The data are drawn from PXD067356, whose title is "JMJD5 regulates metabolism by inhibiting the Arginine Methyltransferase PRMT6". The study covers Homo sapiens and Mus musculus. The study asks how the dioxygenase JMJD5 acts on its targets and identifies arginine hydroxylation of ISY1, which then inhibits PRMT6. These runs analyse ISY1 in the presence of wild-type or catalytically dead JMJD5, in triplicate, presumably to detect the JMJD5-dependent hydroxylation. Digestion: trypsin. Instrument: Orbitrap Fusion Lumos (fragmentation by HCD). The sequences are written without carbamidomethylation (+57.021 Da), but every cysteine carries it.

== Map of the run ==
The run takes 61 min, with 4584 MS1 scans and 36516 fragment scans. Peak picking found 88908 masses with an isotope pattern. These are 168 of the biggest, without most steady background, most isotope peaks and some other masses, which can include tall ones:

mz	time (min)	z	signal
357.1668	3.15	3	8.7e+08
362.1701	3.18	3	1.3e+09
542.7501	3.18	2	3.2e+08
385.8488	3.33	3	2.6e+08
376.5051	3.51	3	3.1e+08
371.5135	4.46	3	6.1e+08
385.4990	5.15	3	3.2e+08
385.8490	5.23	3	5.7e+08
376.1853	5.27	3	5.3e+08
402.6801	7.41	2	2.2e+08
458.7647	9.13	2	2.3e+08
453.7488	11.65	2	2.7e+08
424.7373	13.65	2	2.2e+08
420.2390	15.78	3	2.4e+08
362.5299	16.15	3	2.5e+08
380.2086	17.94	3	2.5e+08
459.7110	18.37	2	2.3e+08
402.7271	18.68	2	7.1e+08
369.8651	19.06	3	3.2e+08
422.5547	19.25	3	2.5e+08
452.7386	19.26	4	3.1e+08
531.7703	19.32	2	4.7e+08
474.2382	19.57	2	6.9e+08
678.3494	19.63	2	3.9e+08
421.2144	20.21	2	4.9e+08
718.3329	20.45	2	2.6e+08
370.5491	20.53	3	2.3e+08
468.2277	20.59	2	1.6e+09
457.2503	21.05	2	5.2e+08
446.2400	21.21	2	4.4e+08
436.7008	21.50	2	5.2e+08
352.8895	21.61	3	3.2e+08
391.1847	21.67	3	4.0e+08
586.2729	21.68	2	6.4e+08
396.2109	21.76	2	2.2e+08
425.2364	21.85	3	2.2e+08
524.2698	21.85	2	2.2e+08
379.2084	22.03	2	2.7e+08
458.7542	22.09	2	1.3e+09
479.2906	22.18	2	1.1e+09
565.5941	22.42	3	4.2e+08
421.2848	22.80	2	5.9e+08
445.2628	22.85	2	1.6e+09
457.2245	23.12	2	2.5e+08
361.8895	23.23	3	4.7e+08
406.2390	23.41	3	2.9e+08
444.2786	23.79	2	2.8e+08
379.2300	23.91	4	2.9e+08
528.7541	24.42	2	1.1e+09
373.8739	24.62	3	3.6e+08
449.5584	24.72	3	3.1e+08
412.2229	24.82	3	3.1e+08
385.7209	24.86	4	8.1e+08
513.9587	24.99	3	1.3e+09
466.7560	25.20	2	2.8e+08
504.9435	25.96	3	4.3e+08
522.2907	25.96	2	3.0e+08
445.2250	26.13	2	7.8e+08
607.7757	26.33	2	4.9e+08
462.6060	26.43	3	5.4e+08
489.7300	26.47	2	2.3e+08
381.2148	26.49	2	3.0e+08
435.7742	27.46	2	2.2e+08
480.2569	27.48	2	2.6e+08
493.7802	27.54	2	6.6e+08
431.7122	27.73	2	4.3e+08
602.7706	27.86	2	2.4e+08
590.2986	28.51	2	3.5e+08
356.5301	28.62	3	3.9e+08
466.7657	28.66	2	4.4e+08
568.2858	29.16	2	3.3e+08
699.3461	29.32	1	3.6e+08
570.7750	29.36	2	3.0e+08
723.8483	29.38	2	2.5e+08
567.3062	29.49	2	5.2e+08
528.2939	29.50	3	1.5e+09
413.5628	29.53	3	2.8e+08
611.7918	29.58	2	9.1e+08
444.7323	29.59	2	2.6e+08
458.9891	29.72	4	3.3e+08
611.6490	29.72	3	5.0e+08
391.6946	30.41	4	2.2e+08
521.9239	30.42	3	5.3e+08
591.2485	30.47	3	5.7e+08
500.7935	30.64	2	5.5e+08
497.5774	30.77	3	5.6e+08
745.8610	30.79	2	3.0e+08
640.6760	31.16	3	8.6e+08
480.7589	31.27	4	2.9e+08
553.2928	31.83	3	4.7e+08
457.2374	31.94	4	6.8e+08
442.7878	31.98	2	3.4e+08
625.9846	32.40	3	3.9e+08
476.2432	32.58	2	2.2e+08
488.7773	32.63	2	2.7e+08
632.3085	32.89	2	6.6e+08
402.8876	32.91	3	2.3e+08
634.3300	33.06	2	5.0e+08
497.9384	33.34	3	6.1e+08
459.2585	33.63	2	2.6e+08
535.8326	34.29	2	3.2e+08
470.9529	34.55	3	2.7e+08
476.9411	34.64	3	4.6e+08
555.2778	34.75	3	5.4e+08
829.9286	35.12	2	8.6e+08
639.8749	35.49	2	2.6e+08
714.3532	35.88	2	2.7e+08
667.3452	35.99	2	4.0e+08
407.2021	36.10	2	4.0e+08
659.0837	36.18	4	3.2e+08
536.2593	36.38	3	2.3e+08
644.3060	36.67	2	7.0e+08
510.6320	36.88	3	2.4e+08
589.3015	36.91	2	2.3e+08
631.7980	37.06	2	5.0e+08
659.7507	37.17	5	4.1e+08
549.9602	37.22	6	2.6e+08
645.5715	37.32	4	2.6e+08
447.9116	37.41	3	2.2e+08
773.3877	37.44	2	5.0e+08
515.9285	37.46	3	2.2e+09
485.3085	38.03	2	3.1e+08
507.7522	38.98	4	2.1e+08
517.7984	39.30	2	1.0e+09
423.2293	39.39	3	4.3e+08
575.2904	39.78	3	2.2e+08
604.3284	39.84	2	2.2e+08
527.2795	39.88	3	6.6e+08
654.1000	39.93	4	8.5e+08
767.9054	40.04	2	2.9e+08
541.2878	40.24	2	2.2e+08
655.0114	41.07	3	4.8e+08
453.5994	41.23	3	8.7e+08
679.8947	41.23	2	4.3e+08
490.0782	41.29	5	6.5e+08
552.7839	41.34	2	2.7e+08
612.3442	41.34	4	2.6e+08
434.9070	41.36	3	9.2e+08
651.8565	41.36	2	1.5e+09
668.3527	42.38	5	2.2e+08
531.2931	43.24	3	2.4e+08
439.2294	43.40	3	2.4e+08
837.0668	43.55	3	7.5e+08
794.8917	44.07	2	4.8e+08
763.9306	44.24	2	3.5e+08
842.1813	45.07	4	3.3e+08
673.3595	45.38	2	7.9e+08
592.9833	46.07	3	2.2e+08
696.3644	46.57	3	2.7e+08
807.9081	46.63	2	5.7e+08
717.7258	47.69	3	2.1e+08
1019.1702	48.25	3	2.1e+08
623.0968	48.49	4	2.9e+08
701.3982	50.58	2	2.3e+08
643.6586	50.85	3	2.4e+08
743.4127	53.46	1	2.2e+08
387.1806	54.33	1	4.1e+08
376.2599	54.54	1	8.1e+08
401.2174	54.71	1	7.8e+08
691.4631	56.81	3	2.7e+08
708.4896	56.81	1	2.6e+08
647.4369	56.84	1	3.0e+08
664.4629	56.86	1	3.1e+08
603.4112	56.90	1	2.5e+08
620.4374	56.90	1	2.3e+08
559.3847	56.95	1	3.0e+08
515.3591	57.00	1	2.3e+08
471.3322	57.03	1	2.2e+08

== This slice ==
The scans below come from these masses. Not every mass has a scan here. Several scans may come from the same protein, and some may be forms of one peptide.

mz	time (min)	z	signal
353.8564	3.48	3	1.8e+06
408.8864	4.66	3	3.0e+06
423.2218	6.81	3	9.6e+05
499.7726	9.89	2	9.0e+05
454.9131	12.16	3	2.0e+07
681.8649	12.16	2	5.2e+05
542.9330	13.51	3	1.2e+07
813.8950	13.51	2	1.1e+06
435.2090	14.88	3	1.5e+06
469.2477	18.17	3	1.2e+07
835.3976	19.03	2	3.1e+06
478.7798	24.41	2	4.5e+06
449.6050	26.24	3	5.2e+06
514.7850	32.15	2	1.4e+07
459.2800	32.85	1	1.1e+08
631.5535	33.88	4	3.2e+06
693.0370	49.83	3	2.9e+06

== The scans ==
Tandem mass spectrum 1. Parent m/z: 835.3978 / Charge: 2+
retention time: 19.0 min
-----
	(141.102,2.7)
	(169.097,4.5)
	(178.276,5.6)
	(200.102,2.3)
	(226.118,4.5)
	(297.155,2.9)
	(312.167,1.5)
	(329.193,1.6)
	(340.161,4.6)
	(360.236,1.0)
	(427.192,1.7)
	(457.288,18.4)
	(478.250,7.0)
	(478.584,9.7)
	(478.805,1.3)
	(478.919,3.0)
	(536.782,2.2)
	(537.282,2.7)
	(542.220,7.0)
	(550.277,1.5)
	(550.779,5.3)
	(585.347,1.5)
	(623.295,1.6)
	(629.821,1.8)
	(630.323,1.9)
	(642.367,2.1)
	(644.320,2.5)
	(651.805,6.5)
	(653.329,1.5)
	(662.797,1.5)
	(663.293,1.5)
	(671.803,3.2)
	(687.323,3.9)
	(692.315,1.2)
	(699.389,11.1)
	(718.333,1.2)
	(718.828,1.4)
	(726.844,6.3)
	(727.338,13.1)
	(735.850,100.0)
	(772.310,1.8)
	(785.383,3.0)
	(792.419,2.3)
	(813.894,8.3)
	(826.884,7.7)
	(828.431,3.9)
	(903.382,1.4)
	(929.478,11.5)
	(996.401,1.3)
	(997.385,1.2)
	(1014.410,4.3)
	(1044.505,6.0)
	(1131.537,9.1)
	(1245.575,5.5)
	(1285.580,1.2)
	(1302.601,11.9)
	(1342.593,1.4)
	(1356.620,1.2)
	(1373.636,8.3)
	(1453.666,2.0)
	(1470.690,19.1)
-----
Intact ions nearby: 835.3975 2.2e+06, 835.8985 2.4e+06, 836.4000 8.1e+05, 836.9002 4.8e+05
Identified fragments: 360.24 = y3, 457.29 = y4, 585.35 = y5, 642.37 = y6, 699.39 = y7, 828.43 = y8, 929.48 = y9, 1044.51 = y10, 1131.54 = y11, 1245.58 = y12, 623.30 = y12²⁺, 1302.60 = y13, 651.81 = y13²⁺, 1373.64 = y14, 687.32 = y14²⁺, 1470.69 = y15, 735.85 = y15²⁺, 785.38 = y16²⁺, 200.10 = b2, 297.16 = b3, 1285.58 = y13-NH3, 1356.62 = y14-NH3, 1453.67 = y15-NH3, 726.84 = y15-H2O²⁺, 727.34 = y15-NH3²⁺, 826.88 = parent-NH3²⁺, 141.10 = int. PA-CO, 169.10 = int. PA, 226.12 = int. QP, 340.16 = int. PAGN, 427.19 = int. PAGNS, 542.22 = int. PAGNSD
Top hit: [Carbamyl]-GVPAGNSDTEGGQPGRK
Chance of being right: 0.85
From: Apoptotic chromatin condensation inducer in the nucleus (ACIN1, Q9UKV3)

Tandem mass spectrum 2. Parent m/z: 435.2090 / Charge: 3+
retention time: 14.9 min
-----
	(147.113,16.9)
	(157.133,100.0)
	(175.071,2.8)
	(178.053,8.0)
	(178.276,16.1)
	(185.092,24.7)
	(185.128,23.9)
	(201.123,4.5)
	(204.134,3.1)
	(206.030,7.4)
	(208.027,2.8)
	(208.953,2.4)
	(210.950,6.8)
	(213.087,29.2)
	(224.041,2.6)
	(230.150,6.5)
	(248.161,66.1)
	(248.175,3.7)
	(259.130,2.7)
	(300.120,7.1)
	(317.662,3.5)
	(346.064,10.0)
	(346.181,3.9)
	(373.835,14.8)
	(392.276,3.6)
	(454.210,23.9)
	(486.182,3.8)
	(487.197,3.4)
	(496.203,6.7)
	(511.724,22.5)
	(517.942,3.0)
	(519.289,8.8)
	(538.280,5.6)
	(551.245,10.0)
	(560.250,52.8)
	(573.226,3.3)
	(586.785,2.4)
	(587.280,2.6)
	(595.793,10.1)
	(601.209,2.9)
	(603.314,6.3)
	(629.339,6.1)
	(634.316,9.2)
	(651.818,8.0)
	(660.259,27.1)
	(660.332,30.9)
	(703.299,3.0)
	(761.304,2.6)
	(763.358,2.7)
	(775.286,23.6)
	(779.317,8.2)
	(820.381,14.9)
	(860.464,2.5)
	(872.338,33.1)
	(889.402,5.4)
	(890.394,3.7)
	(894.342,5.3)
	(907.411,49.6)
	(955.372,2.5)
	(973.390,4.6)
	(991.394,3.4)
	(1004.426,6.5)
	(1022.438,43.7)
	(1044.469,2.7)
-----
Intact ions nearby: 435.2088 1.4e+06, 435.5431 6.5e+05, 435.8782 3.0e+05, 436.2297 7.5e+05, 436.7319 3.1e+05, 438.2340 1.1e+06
Identified fragments: 147.11 = y1, 248.16 = y2, 519.29 = y4, 634.32 = y5, 317.66 = y5²⁺, 763.36 = y6, 820.38 = y7, 907.41 = y8, 454.21 = y8²⁺, 1022.44 = y9, 511.72 = y9²⁺, 560.25 = y10²⁺, 373.84 = y10³⁺, 185.13 = b2, 230.15 = y2-H2O, 889.40 = y8-H2O, 890.39 = y8-NH3, 1004.43 = y9-H2O, 551.25 = y10-H2O²⁺, 157.13 = a2, 185.09 = int. PD-CO, 213.09 = int. PD, 300.12 = int. PDS, 486.18 = int. PDSGE, 601.21 = int. PDSGED
Top hit: ALPDSGEDRDTK
Chance of being right: 0.99
From: Striatin (STRN, O43815)

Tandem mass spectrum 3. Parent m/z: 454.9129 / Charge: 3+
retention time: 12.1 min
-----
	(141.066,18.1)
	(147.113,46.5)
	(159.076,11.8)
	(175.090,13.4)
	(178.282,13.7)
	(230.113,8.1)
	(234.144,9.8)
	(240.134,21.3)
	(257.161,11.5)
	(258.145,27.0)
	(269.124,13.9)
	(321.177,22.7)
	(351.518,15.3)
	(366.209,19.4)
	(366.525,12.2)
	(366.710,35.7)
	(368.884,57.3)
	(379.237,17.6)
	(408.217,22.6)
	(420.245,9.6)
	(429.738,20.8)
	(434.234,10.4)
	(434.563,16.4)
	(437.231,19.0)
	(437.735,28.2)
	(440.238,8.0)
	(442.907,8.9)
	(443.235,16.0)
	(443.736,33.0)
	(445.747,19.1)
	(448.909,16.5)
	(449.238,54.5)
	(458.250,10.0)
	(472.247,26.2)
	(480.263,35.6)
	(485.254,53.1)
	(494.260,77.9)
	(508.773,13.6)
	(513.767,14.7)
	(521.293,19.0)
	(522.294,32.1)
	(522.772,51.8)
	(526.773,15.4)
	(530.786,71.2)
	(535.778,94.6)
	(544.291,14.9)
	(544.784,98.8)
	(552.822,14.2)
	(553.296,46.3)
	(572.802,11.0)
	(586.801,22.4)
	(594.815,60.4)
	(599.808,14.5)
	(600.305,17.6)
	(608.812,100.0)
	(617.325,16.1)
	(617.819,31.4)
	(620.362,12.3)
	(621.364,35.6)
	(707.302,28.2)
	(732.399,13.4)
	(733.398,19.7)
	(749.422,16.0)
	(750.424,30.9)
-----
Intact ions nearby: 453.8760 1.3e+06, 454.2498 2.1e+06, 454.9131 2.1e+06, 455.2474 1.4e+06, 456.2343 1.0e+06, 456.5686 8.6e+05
Identified fragments: 147.11 = y1, 408.22 = b7²⁺, 443.74 = b8²⁺, 494.26 = b9²⁺, 544.78 = b10²⁺, 608.81 = b11²⁺, 257.16 = y2-H2O, 258.15 = y2-NH3, 594.82 = y11-H2O²⁺, 485.25 = b9-H2O²⁺, 535.78 = b10-H2O²⁺, 599.81 = b11-H2O²⁺, 600.31 = b11-NH3²⁺, 448.91 = parent-H2O³⁺, 449.24 = parent-NH3³⁺, 141.07 = int. AS-H2O, 159.08 = int. AS, 230.11 = int. TQ
Top hit: RRWGASTATTQK
Chance of being right: 0.90
From: Apoptotic chromatin condensation inducer in the nucleus (ACIN1, Q9UKV3)

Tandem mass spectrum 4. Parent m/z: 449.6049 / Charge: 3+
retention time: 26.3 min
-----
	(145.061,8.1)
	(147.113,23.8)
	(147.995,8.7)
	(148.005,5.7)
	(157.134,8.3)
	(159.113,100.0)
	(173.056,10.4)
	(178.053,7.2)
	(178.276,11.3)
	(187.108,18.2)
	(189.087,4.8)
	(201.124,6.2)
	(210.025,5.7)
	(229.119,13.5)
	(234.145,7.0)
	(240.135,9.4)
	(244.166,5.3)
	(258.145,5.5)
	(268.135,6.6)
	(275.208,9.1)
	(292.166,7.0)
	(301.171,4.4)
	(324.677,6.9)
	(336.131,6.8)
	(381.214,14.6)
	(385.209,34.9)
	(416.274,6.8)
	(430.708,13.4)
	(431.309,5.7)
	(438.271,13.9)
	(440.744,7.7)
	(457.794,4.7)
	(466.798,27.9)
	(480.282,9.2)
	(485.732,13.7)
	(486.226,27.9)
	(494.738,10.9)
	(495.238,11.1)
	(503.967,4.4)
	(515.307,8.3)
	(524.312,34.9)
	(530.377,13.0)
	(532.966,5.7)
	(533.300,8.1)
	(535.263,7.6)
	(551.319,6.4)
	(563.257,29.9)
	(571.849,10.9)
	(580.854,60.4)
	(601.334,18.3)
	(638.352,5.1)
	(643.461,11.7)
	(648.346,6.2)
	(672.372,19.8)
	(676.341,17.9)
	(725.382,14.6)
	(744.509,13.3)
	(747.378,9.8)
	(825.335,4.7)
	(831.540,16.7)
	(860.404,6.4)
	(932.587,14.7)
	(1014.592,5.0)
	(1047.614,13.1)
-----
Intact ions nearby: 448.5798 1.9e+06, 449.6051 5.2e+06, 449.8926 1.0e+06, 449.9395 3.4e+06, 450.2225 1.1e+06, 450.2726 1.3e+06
Identified fragments: 147.11 = y1, 275.21 = y2, 431.31 = y3, 530.38 = y4, 643.46 = y5, 744.51 = y6, 831.54 = y7, 416.27 = y7²⁺, 932.59 = y8, 466.80 = y8²⁺, 1047.61 = y9, 524.31 = y9²⁺, 580.85 = y10²⁺, 187.11 = b2, 457.79 = y8-H2O²⁺, 515.31 = y9-H2O²⁺, 571.85 = y10-H2O²⁺, 159.11 = a2, 189.09 = int. TS, 201.12 = int. ID-CO, 229.12 = int. ID
Top hit: SVIDTSTIVRKK
Chance of being right: 0.99
From: Striatin (STRN, O43815)

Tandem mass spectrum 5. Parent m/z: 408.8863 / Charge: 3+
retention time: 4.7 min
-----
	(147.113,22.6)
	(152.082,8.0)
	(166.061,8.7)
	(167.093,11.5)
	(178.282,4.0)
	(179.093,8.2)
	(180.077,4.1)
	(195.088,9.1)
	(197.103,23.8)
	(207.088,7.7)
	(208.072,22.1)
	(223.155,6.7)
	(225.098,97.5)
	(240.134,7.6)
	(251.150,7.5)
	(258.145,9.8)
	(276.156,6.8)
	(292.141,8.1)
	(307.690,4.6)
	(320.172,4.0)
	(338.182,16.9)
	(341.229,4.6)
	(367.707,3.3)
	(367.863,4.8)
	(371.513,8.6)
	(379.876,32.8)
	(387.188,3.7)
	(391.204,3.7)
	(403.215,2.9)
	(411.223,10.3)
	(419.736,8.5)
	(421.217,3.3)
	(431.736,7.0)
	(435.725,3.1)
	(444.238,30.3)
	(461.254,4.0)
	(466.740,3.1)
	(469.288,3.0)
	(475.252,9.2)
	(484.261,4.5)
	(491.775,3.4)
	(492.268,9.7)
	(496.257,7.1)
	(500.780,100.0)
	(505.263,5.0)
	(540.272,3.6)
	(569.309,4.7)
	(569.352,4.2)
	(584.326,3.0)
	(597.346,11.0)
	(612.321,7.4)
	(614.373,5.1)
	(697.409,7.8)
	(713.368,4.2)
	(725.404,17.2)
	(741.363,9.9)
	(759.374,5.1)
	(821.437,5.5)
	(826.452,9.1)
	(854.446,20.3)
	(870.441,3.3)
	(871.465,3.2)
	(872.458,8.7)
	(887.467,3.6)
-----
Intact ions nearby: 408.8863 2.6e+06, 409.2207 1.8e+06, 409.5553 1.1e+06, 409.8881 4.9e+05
Identified fragments: 147.11 = y1, 276.16 = y2, 887.47 = y7, 444.24 = y7²⁺, 500.78 = y8²⁺, 569.31 = y9²⁺, 379.88 = y9³⁺, 225.10 = b2, 338.18 = b3, 821.44 = b7, 411.22 = b7²⁺, 475.25 = b8²⁺, 258.15 = y2-H2O, 387.19 = y3-NH3, 870.44 = y7-NH3, 435.73 = y7-NH3²⁺, 491.78 = y8-H2O²⁺, 492.27 = y8-NH3²⁺, 207.09 = b2-H2O, 320.17 = b3-H2O, 391.20 = b4-H2O, 466.74 = b8-NH3²⁺, 197.10 = a2, 403.22 = parent-NH3³⁺, 223.16 = int. HL-CO, 251.15 = int. HL, 341.23 = int. LAR, 469.29 = int. LARQ, 484.26 = int. ARQQ
Top hit: SHLARQQQEK
Chance of being right: 0.99
From: Apoptotic chromatin condensation inducer in the nucleus (ACIN1, Q9UKV3)

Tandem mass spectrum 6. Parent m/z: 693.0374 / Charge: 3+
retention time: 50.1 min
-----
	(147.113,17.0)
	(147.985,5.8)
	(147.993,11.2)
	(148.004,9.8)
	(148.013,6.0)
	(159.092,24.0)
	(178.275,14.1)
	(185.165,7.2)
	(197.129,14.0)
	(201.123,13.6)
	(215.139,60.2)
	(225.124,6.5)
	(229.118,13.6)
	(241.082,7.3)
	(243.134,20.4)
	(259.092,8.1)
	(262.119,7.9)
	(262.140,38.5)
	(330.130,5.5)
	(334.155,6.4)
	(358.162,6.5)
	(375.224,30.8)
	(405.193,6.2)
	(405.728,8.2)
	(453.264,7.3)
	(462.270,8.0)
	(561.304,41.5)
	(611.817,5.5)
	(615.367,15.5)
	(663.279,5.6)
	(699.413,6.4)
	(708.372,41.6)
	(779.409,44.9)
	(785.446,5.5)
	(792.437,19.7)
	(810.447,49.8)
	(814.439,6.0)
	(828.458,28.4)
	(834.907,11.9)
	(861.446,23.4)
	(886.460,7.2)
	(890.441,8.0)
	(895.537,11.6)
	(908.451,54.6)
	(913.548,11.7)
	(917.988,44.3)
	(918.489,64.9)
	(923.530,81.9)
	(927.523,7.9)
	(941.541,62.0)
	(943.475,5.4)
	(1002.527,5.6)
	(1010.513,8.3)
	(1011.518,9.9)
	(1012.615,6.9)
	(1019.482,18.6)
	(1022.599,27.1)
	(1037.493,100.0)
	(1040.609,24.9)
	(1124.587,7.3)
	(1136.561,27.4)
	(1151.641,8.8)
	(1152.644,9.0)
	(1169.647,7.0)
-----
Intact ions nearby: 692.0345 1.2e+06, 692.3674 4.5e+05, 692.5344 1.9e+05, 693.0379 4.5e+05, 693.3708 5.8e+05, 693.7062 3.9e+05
Identified fragments: 147.11 = y1, 262.14 = y2, 375.22 = y3, 561.30 = y4, 708.37 = y5, 779.41 = y6, 908.45 = y7, 1037.49 = y8, 1136.56 = y9, 861.45 = y15²⁺, 917.99 = y16²⁺, 243.13 = b2, 828.46 = b8, 941.54 = b9, 1040.61 = b10, 1169.65 = b11, 890.44 = y7-H2O, 1019.48 = y8-H2O, 225.12 = b2-H2O, 810.45 = b8-H2O, 405.73 = b8-H2O²⁺, 923.53 = b9-H2O, 462.27 = b9-H2O²⁺, 1022.60 = b10-H2O, 1151.64 = b11-H2O, 215.14 = a2, 913.55 = a9, 1012.62 = a10, 201.12 = int. VE-CO, 229.12 = int. VE, 241.08 = int. EE-H2O, 259.09 = int. EE, 330.13 = int. EEA, 334.16 = int. FW, 358.16 = int. VEE, 405.19 = int. AFW, 159.09 = immonium W, 918.49 = y16²⁺ M+1, 1152.64 = b11-H2O M+1
Top hit: ELLGRTGTLVEEAFWIDK
Chance of being right: 0.99
From: Apoptotic chromatin condensation inducer in the nucleus (ACIN1, Q9UKV3)

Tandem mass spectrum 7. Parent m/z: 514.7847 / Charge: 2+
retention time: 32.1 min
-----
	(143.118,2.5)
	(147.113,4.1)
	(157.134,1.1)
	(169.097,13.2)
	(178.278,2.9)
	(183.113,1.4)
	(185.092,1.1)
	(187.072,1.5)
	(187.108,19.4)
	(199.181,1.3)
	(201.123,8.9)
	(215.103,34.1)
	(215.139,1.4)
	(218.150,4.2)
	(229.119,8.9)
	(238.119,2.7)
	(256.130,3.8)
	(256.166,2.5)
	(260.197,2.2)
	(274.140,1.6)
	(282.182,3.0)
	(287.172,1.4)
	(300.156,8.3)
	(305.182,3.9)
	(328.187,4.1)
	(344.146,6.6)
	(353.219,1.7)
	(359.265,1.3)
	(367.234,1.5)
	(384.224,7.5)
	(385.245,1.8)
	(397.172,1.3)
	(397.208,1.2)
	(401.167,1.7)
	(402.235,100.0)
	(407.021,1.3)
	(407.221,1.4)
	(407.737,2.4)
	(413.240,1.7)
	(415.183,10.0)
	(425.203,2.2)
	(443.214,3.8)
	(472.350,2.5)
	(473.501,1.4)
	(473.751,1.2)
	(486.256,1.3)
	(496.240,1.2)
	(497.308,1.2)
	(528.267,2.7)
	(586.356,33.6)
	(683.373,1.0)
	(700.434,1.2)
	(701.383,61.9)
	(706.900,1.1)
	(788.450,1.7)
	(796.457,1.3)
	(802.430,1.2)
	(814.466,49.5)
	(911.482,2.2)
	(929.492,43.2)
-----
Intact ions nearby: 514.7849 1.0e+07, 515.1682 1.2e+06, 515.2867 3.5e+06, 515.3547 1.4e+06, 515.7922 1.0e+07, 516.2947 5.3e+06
Identified fragments: 147.11 = y1, 218.15 = y2, 305.18 = y3, 402.24 = y4, 586.36 = y6, 701.38 = y7, 814.47 = y8, 407.74 = y8²⁺, 929.49 = y9, 215.10 = b2, 328.19 = b3, 443.21 = b4, 201.12 = y2-NH3, 287.17 = y3-H2O, 384.22 = y4-H2O, 497.31 = y5-H2O, 683.37 = y7-H2O, 796.46 = y8-H2O, 911.48 = y9-H2O, 425.20 = b4-H2O, 496.24 = b5-H2O, 187.11 = a2, 185.09 = int. PS, 187.07 = int. DA, 229.12 = int. DL, 238.12 = int. PSA-H2O, 256.13 = int. PSA, 282.18 = int. AIP, 300.16 = int. LDA, 344.15 = int. DLD, 397.21 = int. DAIP, 413.24 = int. LDAI, 415.18 = int. DLDA
Top hit: VDLDAIPSAK
Chance of being right: 0.99
From: Centrosome and spindle pole-associated protein 1 (CSPP1, Q1MSJ5)

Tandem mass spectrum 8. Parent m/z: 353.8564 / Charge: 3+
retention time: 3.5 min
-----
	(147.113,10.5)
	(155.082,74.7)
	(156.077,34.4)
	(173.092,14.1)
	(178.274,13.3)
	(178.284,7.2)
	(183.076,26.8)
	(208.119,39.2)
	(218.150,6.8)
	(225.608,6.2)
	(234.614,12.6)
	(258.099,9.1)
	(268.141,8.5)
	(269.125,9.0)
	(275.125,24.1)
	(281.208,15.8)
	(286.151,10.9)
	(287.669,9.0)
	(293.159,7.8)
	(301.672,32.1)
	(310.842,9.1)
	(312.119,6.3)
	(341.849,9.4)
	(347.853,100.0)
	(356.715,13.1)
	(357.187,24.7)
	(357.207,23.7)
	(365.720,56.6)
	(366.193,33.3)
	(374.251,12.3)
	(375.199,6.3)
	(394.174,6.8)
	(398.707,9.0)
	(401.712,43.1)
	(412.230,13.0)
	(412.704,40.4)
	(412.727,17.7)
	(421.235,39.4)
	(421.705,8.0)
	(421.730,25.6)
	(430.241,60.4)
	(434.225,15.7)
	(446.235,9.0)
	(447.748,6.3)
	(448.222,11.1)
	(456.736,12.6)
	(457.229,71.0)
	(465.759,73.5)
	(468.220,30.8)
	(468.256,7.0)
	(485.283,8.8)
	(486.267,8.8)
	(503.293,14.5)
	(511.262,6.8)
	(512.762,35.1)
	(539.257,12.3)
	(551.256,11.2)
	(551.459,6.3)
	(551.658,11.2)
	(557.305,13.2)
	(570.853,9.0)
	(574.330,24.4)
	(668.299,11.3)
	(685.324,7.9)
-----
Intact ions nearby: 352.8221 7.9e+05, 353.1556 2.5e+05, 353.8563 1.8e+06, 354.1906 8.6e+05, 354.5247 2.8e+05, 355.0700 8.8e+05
Identified fragments: 147.11 = y1, 218.15 = y2, 374.25 = y3, 503.29 = y4, 574.33 = y5, 287.67 = y5²⁺, 365.72 = y6²⁺, 430.24 = y7²⁺, 465.76 = y8²⁺, 310.84 = y8³⁺, 421.71 = b7²⁺, 457.23 = b8²⁺, 485.28 = y4-H2O, 486.27 = y4-NH3, 557.31 = y5-NH3, 356.72 = y6-H2O²⁺, 357.21 = y6-NH3²⁺, 421.24 = y7-H2O²⁺, 421.73 = y7-NH3²⁺, 183.08 = b2-H2O, 312.12 = b3-H2O, 468.22 = b4-H2O, 234.61 = b4-H2O²⁺, 539.26 = b5-H2O, 668.30 = b6-H2O, 412.70 = b7-H2O²⁺, 448.22 = b8-H2O²⁺, 173.09 = a2, 347.85 = parent-H2O³⁺, 268.14 = int. ER-H2O, 286.15 = int. ER, 357.19 = int. AER
Top hit: EAERAERAK
Chance of being right: 0.99
From: Apoptotic chromatin condensation inducer in the nucleus (ACIN1, Q9UKV3)

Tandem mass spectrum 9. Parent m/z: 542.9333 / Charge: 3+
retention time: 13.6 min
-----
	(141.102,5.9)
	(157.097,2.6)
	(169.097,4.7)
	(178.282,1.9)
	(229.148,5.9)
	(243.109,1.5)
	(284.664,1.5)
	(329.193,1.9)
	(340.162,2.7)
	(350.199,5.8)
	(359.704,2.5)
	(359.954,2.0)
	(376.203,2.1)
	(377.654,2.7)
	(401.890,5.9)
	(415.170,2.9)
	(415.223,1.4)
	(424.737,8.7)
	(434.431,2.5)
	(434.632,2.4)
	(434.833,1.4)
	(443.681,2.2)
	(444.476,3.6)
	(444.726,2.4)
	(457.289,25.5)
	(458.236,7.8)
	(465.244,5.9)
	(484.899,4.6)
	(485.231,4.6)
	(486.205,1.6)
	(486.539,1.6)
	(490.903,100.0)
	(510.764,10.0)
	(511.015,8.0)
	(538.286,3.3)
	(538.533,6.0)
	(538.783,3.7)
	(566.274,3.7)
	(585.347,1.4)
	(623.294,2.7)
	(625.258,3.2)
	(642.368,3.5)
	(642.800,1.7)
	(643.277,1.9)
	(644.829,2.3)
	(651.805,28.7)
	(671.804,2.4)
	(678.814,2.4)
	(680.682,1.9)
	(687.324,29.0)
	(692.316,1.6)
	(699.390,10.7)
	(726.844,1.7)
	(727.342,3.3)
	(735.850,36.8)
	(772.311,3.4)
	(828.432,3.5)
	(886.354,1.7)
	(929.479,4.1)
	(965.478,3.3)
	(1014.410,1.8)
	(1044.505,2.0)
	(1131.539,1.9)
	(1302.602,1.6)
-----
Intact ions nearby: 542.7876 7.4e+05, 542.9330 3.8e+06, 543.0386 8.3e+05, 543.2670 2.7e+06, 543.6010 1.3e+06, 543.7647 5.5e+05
Relative to scan 1, the neutral mass is about 43.00 Da lighter. Recurring here: that scan's y9, y10, y11, y12²⁺, y13, y13²⁺, y14²⁺ and y15²⁺. Shifted by that mass: scan 1's b2 to 157.10.
Identified fragments: 457.29 = y4, 229.15 = y4²⁺, 585.35 = y5, 642.37 = y6, 699.39 = y7, 350.20 = y7²⁺, 828.43 = y8, 929.48 = y9, 465.24 = y9²⁺, 1044.51 = y10, 1131.54 = y11, 566.27 = y11²⁺, 623.29 = y12²⁺, 1302.60 = y13, 651.81 = y13²⁺, 687.32 = y14²⁺, 735.85 = y15²⁺, 490.90 = y15³⁺, 157.10 = b2, 284.66 = y5-NH3²⁺, 642.80 = y13-H2O²⁺, 678.81 = y14-NH3²⁺, 726.84 = y15-H2O²⁺, 727.34 = y15-NH3²⁺, 141.10 = int. PA-CO, 169.10 = int. PA, 243.11 = int. AGN, 340.16 = int. PAGN
Top hit: GVPAGNSDTEGGQPGRK
Chance of being right: 0.99
From: Apoptotic chromatin condensation inducer in the nucleus (ACIN1, Q9UKV3)

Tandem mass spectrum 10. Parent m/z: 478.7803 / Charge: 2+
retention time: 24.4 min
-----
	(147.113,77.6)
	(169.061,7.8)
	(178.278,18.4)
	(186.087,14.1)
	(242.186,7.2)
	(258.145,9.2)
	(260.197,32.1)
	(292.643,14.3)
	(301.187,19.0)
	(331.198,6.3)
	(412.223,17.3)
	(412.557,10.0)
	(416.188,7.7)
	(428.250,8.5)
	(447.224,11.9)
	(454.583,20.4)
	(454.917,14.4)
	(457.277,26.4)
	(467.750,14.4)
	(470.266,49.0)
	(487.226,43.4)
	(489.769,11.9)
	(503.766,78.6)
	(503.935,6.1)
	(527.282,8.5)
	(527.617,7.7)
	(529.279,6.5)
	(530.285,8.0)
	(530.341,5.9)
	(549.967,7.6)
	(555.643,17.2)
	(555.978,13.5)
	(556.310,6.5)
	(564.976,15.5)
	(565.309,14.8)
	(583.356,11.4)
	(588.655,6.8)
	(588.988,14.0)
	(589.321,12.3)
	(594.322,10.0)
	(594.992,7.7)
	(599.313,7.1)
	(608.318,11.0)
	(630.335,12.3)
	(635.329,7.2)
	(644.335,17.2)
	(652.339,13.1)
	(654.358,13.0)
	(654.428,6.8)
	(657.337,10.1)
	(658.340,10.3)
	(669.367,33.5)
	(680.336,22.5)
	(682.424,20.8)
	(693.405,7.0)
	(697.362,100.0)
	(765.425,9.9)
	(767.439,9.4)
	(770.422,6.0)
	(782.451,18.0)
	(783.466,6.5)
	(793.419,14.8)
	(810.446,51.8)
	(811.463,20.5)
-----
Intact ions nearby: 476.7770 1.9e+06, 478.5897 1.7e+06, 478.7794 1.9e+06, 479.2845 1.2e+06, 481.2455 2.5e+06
Identified fragments: 147.11 = y1, 260.20 = y2, 416.19 = b3, 487.23 = b4, 292.64 = b5²⁺, 697.36 = b6, 810.45 = b7, 242.19 = y2-H2O, 680.34 = b6-NH3, 793.42 = b7-NH3, 669.37 = a6, 782.45 = a7, 470.27 = parent-NH3²⁺
Top hit: [Carbamyl]-SREAPILK
Chance of being right: 0.75
From: Apoptotic chromatin condensation inducer in the nucleus (ACIN1, Q9UKV3), if the peptide is right

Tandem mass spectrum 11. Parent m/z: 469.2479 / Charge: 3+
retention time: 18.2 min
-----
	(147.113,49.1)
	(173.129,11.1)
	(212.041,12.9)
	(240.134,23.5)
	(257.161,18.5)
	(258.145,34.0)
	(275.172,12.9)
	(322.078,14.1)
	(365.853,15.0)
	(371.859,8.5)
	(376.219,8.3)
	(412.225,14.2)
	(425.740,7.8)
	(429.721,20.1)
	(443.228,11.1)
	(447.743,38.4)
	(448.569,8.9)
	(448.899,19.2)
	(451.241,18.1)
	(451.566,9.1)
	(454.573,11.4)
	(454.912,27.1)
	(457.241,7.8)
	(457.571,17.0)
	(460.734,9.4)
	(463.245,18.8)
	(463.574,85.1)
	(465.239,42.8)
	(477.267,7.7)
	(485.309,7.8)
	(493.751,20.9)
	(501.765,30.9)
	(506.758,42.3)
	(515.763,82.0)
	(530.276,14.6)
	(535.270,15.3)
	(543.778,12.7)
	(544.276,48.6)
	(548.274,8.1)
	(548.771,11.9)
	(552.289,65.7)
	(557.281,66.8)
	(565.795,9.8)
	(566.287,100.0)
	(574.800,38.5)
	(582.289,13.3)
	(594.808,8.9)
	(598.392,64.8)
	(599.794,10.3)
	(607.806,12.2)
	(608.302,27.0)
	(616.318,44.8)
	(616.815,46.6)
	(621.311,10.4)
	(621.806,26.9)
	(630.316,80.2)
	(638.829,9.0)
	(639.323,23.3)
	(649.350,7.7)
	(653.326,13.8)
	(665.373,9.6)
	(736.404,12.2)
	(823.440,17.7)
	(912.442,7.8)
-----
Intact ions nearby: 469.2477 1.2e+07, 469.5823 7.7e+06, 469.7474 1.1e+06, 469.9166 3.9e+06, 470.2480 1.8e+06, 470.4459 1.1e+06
Relative to scan 3, this peptide measures about 43.01 Da heavier. The peaks in common include scan 3's y1. Shifted by that mass, divided by the ion's charge: that scan's b7²⁺ to 429.72, b8²⁺ to 465.24, b9²⁺ to 515.76, b10²⁺ to 566.29, b11²⁺ to 630.32.
Identified fragments: 147.11 = y1, 275.17 = y2, 376.22 = y3, 477.27 = y4, 649.35 = y6, 429.72 = b7²⁺, 465.24 = b8²⁺, 515.76 = b9²⁺, 566.29 = b10²⁺, 630.32 = b11²⁺, 257.16 = y2-H2O, 258.15 = y2-NH3, 594.81 = y11-H2O²⁺, 582.29 = b4-NH3, 653.33 = b5-NH3, 912.44 = b8-NH3, 506.76 = b9-H2O²⁺, 557.28 = b10-H2O²⁺, 621.31 = b11-H2O²⁺, 621.81 = b11-NH3²⁺, 463.25 = parent-H2O³⁺, 463.57 = parent-NH3³⁺
Top hit: [Carbamyl]-RRWGASTATTQK
Chance of being right: 0.70
From: Apoptotic chromatin condensation inducer in the nucleus (ACIN1, Q9UKV3), if the peptide is right

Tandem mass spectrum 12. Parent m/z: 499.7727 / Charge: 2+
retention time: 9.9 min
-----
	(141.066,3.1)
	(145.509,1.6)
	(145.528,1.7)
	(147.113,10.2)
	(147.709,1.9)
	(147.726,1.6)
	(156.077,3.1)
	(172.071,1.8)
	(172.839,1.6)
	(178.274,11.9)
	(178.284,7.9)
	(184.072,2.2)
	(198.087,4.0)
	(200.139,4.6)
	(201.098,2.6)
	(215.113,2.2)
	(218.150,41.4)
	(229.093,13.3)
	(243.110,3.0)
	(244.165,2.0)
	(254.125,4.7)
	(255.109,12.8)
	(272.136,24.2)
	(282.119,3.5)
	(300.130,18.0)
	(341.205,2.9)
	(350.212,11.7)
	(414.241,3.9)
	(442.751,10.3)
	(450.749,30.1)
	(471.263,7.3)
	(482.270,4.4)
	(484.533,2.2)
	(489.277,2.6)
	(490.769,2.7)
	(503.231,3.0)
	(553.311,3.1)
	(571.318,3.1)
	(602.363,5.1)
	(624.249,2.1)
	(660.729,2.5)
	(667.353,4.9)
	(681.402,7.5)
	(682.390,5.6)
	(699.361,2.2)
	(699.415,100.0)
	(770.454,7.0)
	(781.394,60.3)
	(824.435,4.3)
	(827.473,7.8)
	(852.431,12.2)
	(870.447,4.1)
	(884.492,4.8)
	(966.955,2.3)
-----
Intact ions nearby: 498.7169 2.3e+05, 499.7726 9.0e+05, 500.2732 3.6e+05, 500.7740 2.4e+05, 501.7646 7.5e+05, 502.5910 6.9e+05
Identified fragments: 147.11 = y1, 218.15 = y2, 489.28 = y4, 602.36 = y5, 699.42 = y6, 350.21 = y6²⁺, 770.45 = y7, 827.47 = y8, 414.24 = y8²⁺, 884.49 = y9, 442.75 = y9²⁺, 471.26 = y10²⁺, 172.07 = b3, 229.09 = b4, 300.13 = b5, 781.39 = b9, 852.43 = b10, 200.14 = y2-H2O, 681.40 = y6-H2O, 682.39 = y6-NH3, 341.21 = y6-H2O²⁺, 282.12 = b5-H2O, 201.10 = a4, 272.14 = a5, 824.44 = a10, 490.77 = parent-H2O²⁺, 243.11 = int. GGGA, 482.27 = int. PLRD, 553.31 = int. PLRDA
Top hit: GGGGAPLRDAK
Chance of being right: 0.99
From: Centrosome and spindle pole-associated protein 1 (CSPP1, Q1MSJ5)

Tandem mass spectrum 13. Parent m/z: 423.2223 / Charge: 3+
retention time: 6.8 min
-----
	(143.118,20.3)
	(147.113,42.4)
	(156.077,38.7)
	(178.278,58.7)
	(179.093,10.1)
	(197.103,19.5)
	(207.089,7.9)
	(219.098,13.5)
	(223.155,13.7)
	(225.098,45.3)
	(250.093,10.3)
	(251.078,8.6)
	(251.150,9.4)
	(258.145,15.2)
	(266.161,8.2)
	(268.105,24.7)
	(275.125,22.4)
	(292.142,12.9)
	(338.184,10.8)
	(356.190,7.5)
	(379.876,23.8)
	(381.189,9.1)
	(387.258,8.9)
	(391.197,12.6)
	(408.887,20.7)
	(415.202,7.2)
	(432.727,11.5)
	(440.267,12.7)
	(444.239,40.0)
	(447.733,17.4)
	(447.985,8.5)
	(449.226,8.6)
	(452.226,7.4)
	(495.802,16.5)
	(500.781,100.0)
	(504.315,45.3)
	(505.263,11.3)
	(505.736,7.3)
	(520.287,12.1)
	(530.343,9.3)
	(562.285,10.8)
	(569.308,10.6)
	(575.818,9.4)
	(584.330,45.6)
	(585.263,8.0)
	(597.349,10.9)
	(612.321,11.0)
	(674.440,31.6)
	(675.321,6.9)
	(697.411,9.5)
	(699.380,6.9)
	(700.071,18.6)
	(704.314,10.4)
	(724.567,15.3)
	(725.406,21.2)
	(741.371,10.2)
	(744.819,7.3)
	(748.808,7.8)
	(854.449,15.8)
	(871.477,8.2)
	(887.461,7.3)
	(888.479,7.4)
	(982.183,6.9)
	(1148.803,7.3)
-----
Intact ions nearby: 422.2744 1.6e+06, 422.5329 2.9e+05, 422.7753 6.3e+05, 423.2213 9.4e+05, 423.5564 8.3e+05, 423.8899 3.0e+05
Against scan 5, the neutral mass is about 43.01 Da heavier. Recurring here: that scan's y1, y7²⁺, y8²⁺, y9²⁺ and y9³⁺. Moved by the same mass, divided by the ion's charge: scan 5's b2 to 268.11, b3 to 381.19, b7²⁺ to 432.73.
Identified fragments: 147.11 = y1, 444.24 = y7²⁺, 500.78 = y8²⁺, 569.31 = y9²⁺, 379.88 = y9³⁺, 268.11 = b2, 381.19 = b3, 452.23 = b4, 432.73 = b7²⁺, 258.15 = y2-H2O, 250.09 = b2-H2O
Top hit: [Carbamyl]-SHLARQQQEK
Chance of being right: 0.75
From: Apoptotic chromatin condensation inducer in the nucleus (ACIN1, Q9UKV3), if the peptide is right

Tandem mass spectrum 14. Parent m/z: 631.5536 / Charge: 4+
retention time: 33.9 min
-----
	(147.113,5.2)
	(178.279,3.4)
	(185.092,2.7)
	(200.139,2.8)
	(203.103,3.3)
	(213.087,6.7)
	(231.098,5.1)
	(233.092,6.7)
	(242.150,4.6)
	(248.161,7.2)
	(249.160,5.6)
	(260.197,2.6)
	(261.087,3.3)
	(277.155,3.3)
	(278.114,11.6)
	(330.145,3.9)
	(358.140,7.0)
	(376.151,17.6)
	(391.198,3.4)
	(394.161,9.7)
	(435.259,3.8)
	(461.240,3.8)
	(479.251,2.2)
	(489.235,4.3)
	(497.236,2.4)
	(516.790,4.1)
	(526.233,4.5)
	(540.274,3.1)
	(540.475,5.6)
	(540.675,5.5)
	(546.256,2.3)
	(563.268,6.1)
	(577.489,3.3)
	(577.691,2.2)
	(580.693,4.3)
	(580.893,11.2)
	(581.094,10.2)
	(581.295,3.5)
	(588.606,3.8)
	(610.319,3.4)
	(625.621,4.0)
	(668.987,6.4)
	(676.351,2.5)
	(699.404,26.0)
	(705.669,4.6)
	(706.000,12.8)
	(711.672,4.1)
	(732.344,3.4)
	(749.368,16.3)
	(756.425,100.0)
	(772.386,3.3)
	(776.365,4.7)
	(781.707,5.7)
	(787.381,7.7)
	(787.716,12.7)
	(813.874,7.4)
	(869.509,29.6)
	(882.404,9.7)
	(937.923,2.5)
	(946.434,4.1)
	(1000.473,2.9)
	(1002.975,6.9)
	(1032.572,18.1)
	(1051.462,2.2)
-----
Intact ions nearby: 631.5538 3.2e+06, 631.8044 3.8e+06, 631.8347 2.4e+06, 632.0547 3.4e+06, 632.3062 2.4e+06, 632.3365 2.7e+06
Identified fragments: 147.11 = y1, 248.16 = y2, 563.27 = y5, 676.35 = y6, 732.34 = y12²⁺, 813.87 = y13²⁺, 882.40 = y14²⁺, 588.61 = y14³⁺, 946.43 = y15²⁺, 1002.98 = y16²⁺, 668.99 = y16³⁺, 711.67 = y17³⁺, 749.37 = y18³⁺, 787.38 = y19³⁺, 278.11 = b2, 391.20 = b3, 937.92 = y15-NH3²⁺, 261.09 = b2-NH3, 1000.47 = b16-H2O²⁺, 787.72 = y19³⁺ M+1
Top hit: YNLQLQHYCERDNLIGEETK
Chance of being right: 0.99
From: Centrosome and spindle pole-associated protein 1 (CSPP1, Q1MSJ5)
Likely interfering peptide: ETYLGPNEVLK (2+), giving 231.10 = b2, 260.20 = y2, 394.16 = b3, 699.40 = y6, 756.43 = y7, 869.51 = y8, 1032.57 = y9

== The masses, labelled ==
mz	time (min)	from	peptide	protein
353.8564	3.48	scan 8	EAERAERAK	ACIN1
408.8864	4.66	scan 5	SHLARQQQEK	ACIN1
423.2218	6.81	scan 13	[Carbamyl]-SHLARQQQEK (uncertain)	ACIN1, if the peptide is right
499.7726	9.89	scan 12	GGGGAPLRDAK	CSPP1
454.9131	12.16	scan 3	RRWGASTATTQK	ACIN1
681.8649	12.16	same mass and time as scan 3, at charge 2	RRWGASTATTQK	ACIN1
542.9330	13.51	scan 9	GVPAGNSDTEGGQPGRK	ACIN1
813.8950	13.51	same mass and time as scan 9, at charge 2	GVPAGNSDTEGGQPGRK	ACIN1
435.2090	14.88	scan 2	ALPDSGEDRDTK	STRN
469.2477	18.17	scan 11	[Carbamyl]-RRWGASTATTQK (uncertain)	ACIN1, if the peptide is right
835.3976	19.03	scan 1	[Carbamyl]-GVPAGNSDTEGGQPGRK	ACIN1
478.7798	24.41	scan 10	[Carbamyl]-SREAPILK (uncertain)	ACIN1, if the peptide is right
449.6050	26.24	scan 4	SVIDTSTIVRKK	STRN
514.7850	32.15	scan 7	VDLDAIPSAK	CSPP1
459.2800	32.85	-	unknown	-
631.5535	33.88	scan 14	YNLQLQHYCERDNLIGEETK	CSPP1
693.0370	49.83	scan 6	ELLGRTGTLVEEAFWIDK	ACIN1

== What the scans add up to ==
- Scans 1, 3, 5, 6, 8 and 9: 5 peptides of Apoptotic chromatin condensation inducer in the nucleus (ACIN1, Q9UKV3). These scans cover residues 350-359, 832-860, 1030-1047 and 1238-1246 of its 1341 residues. Scans 10, 11 and 13 may belong here too.
- Scans 2 and 4: 2 peptides of Striatin (STRN, O43815). These scans cover residues 259-282 of its 780 residues.
- Scans 7, 12 and 14: 3 peptides of Centrosome and spindle pole-associated protein 1 (CSPP1, Q1MSJ5). These scans cover residues 674-684, 857-876 and 1067-1076 of its 1256 residues.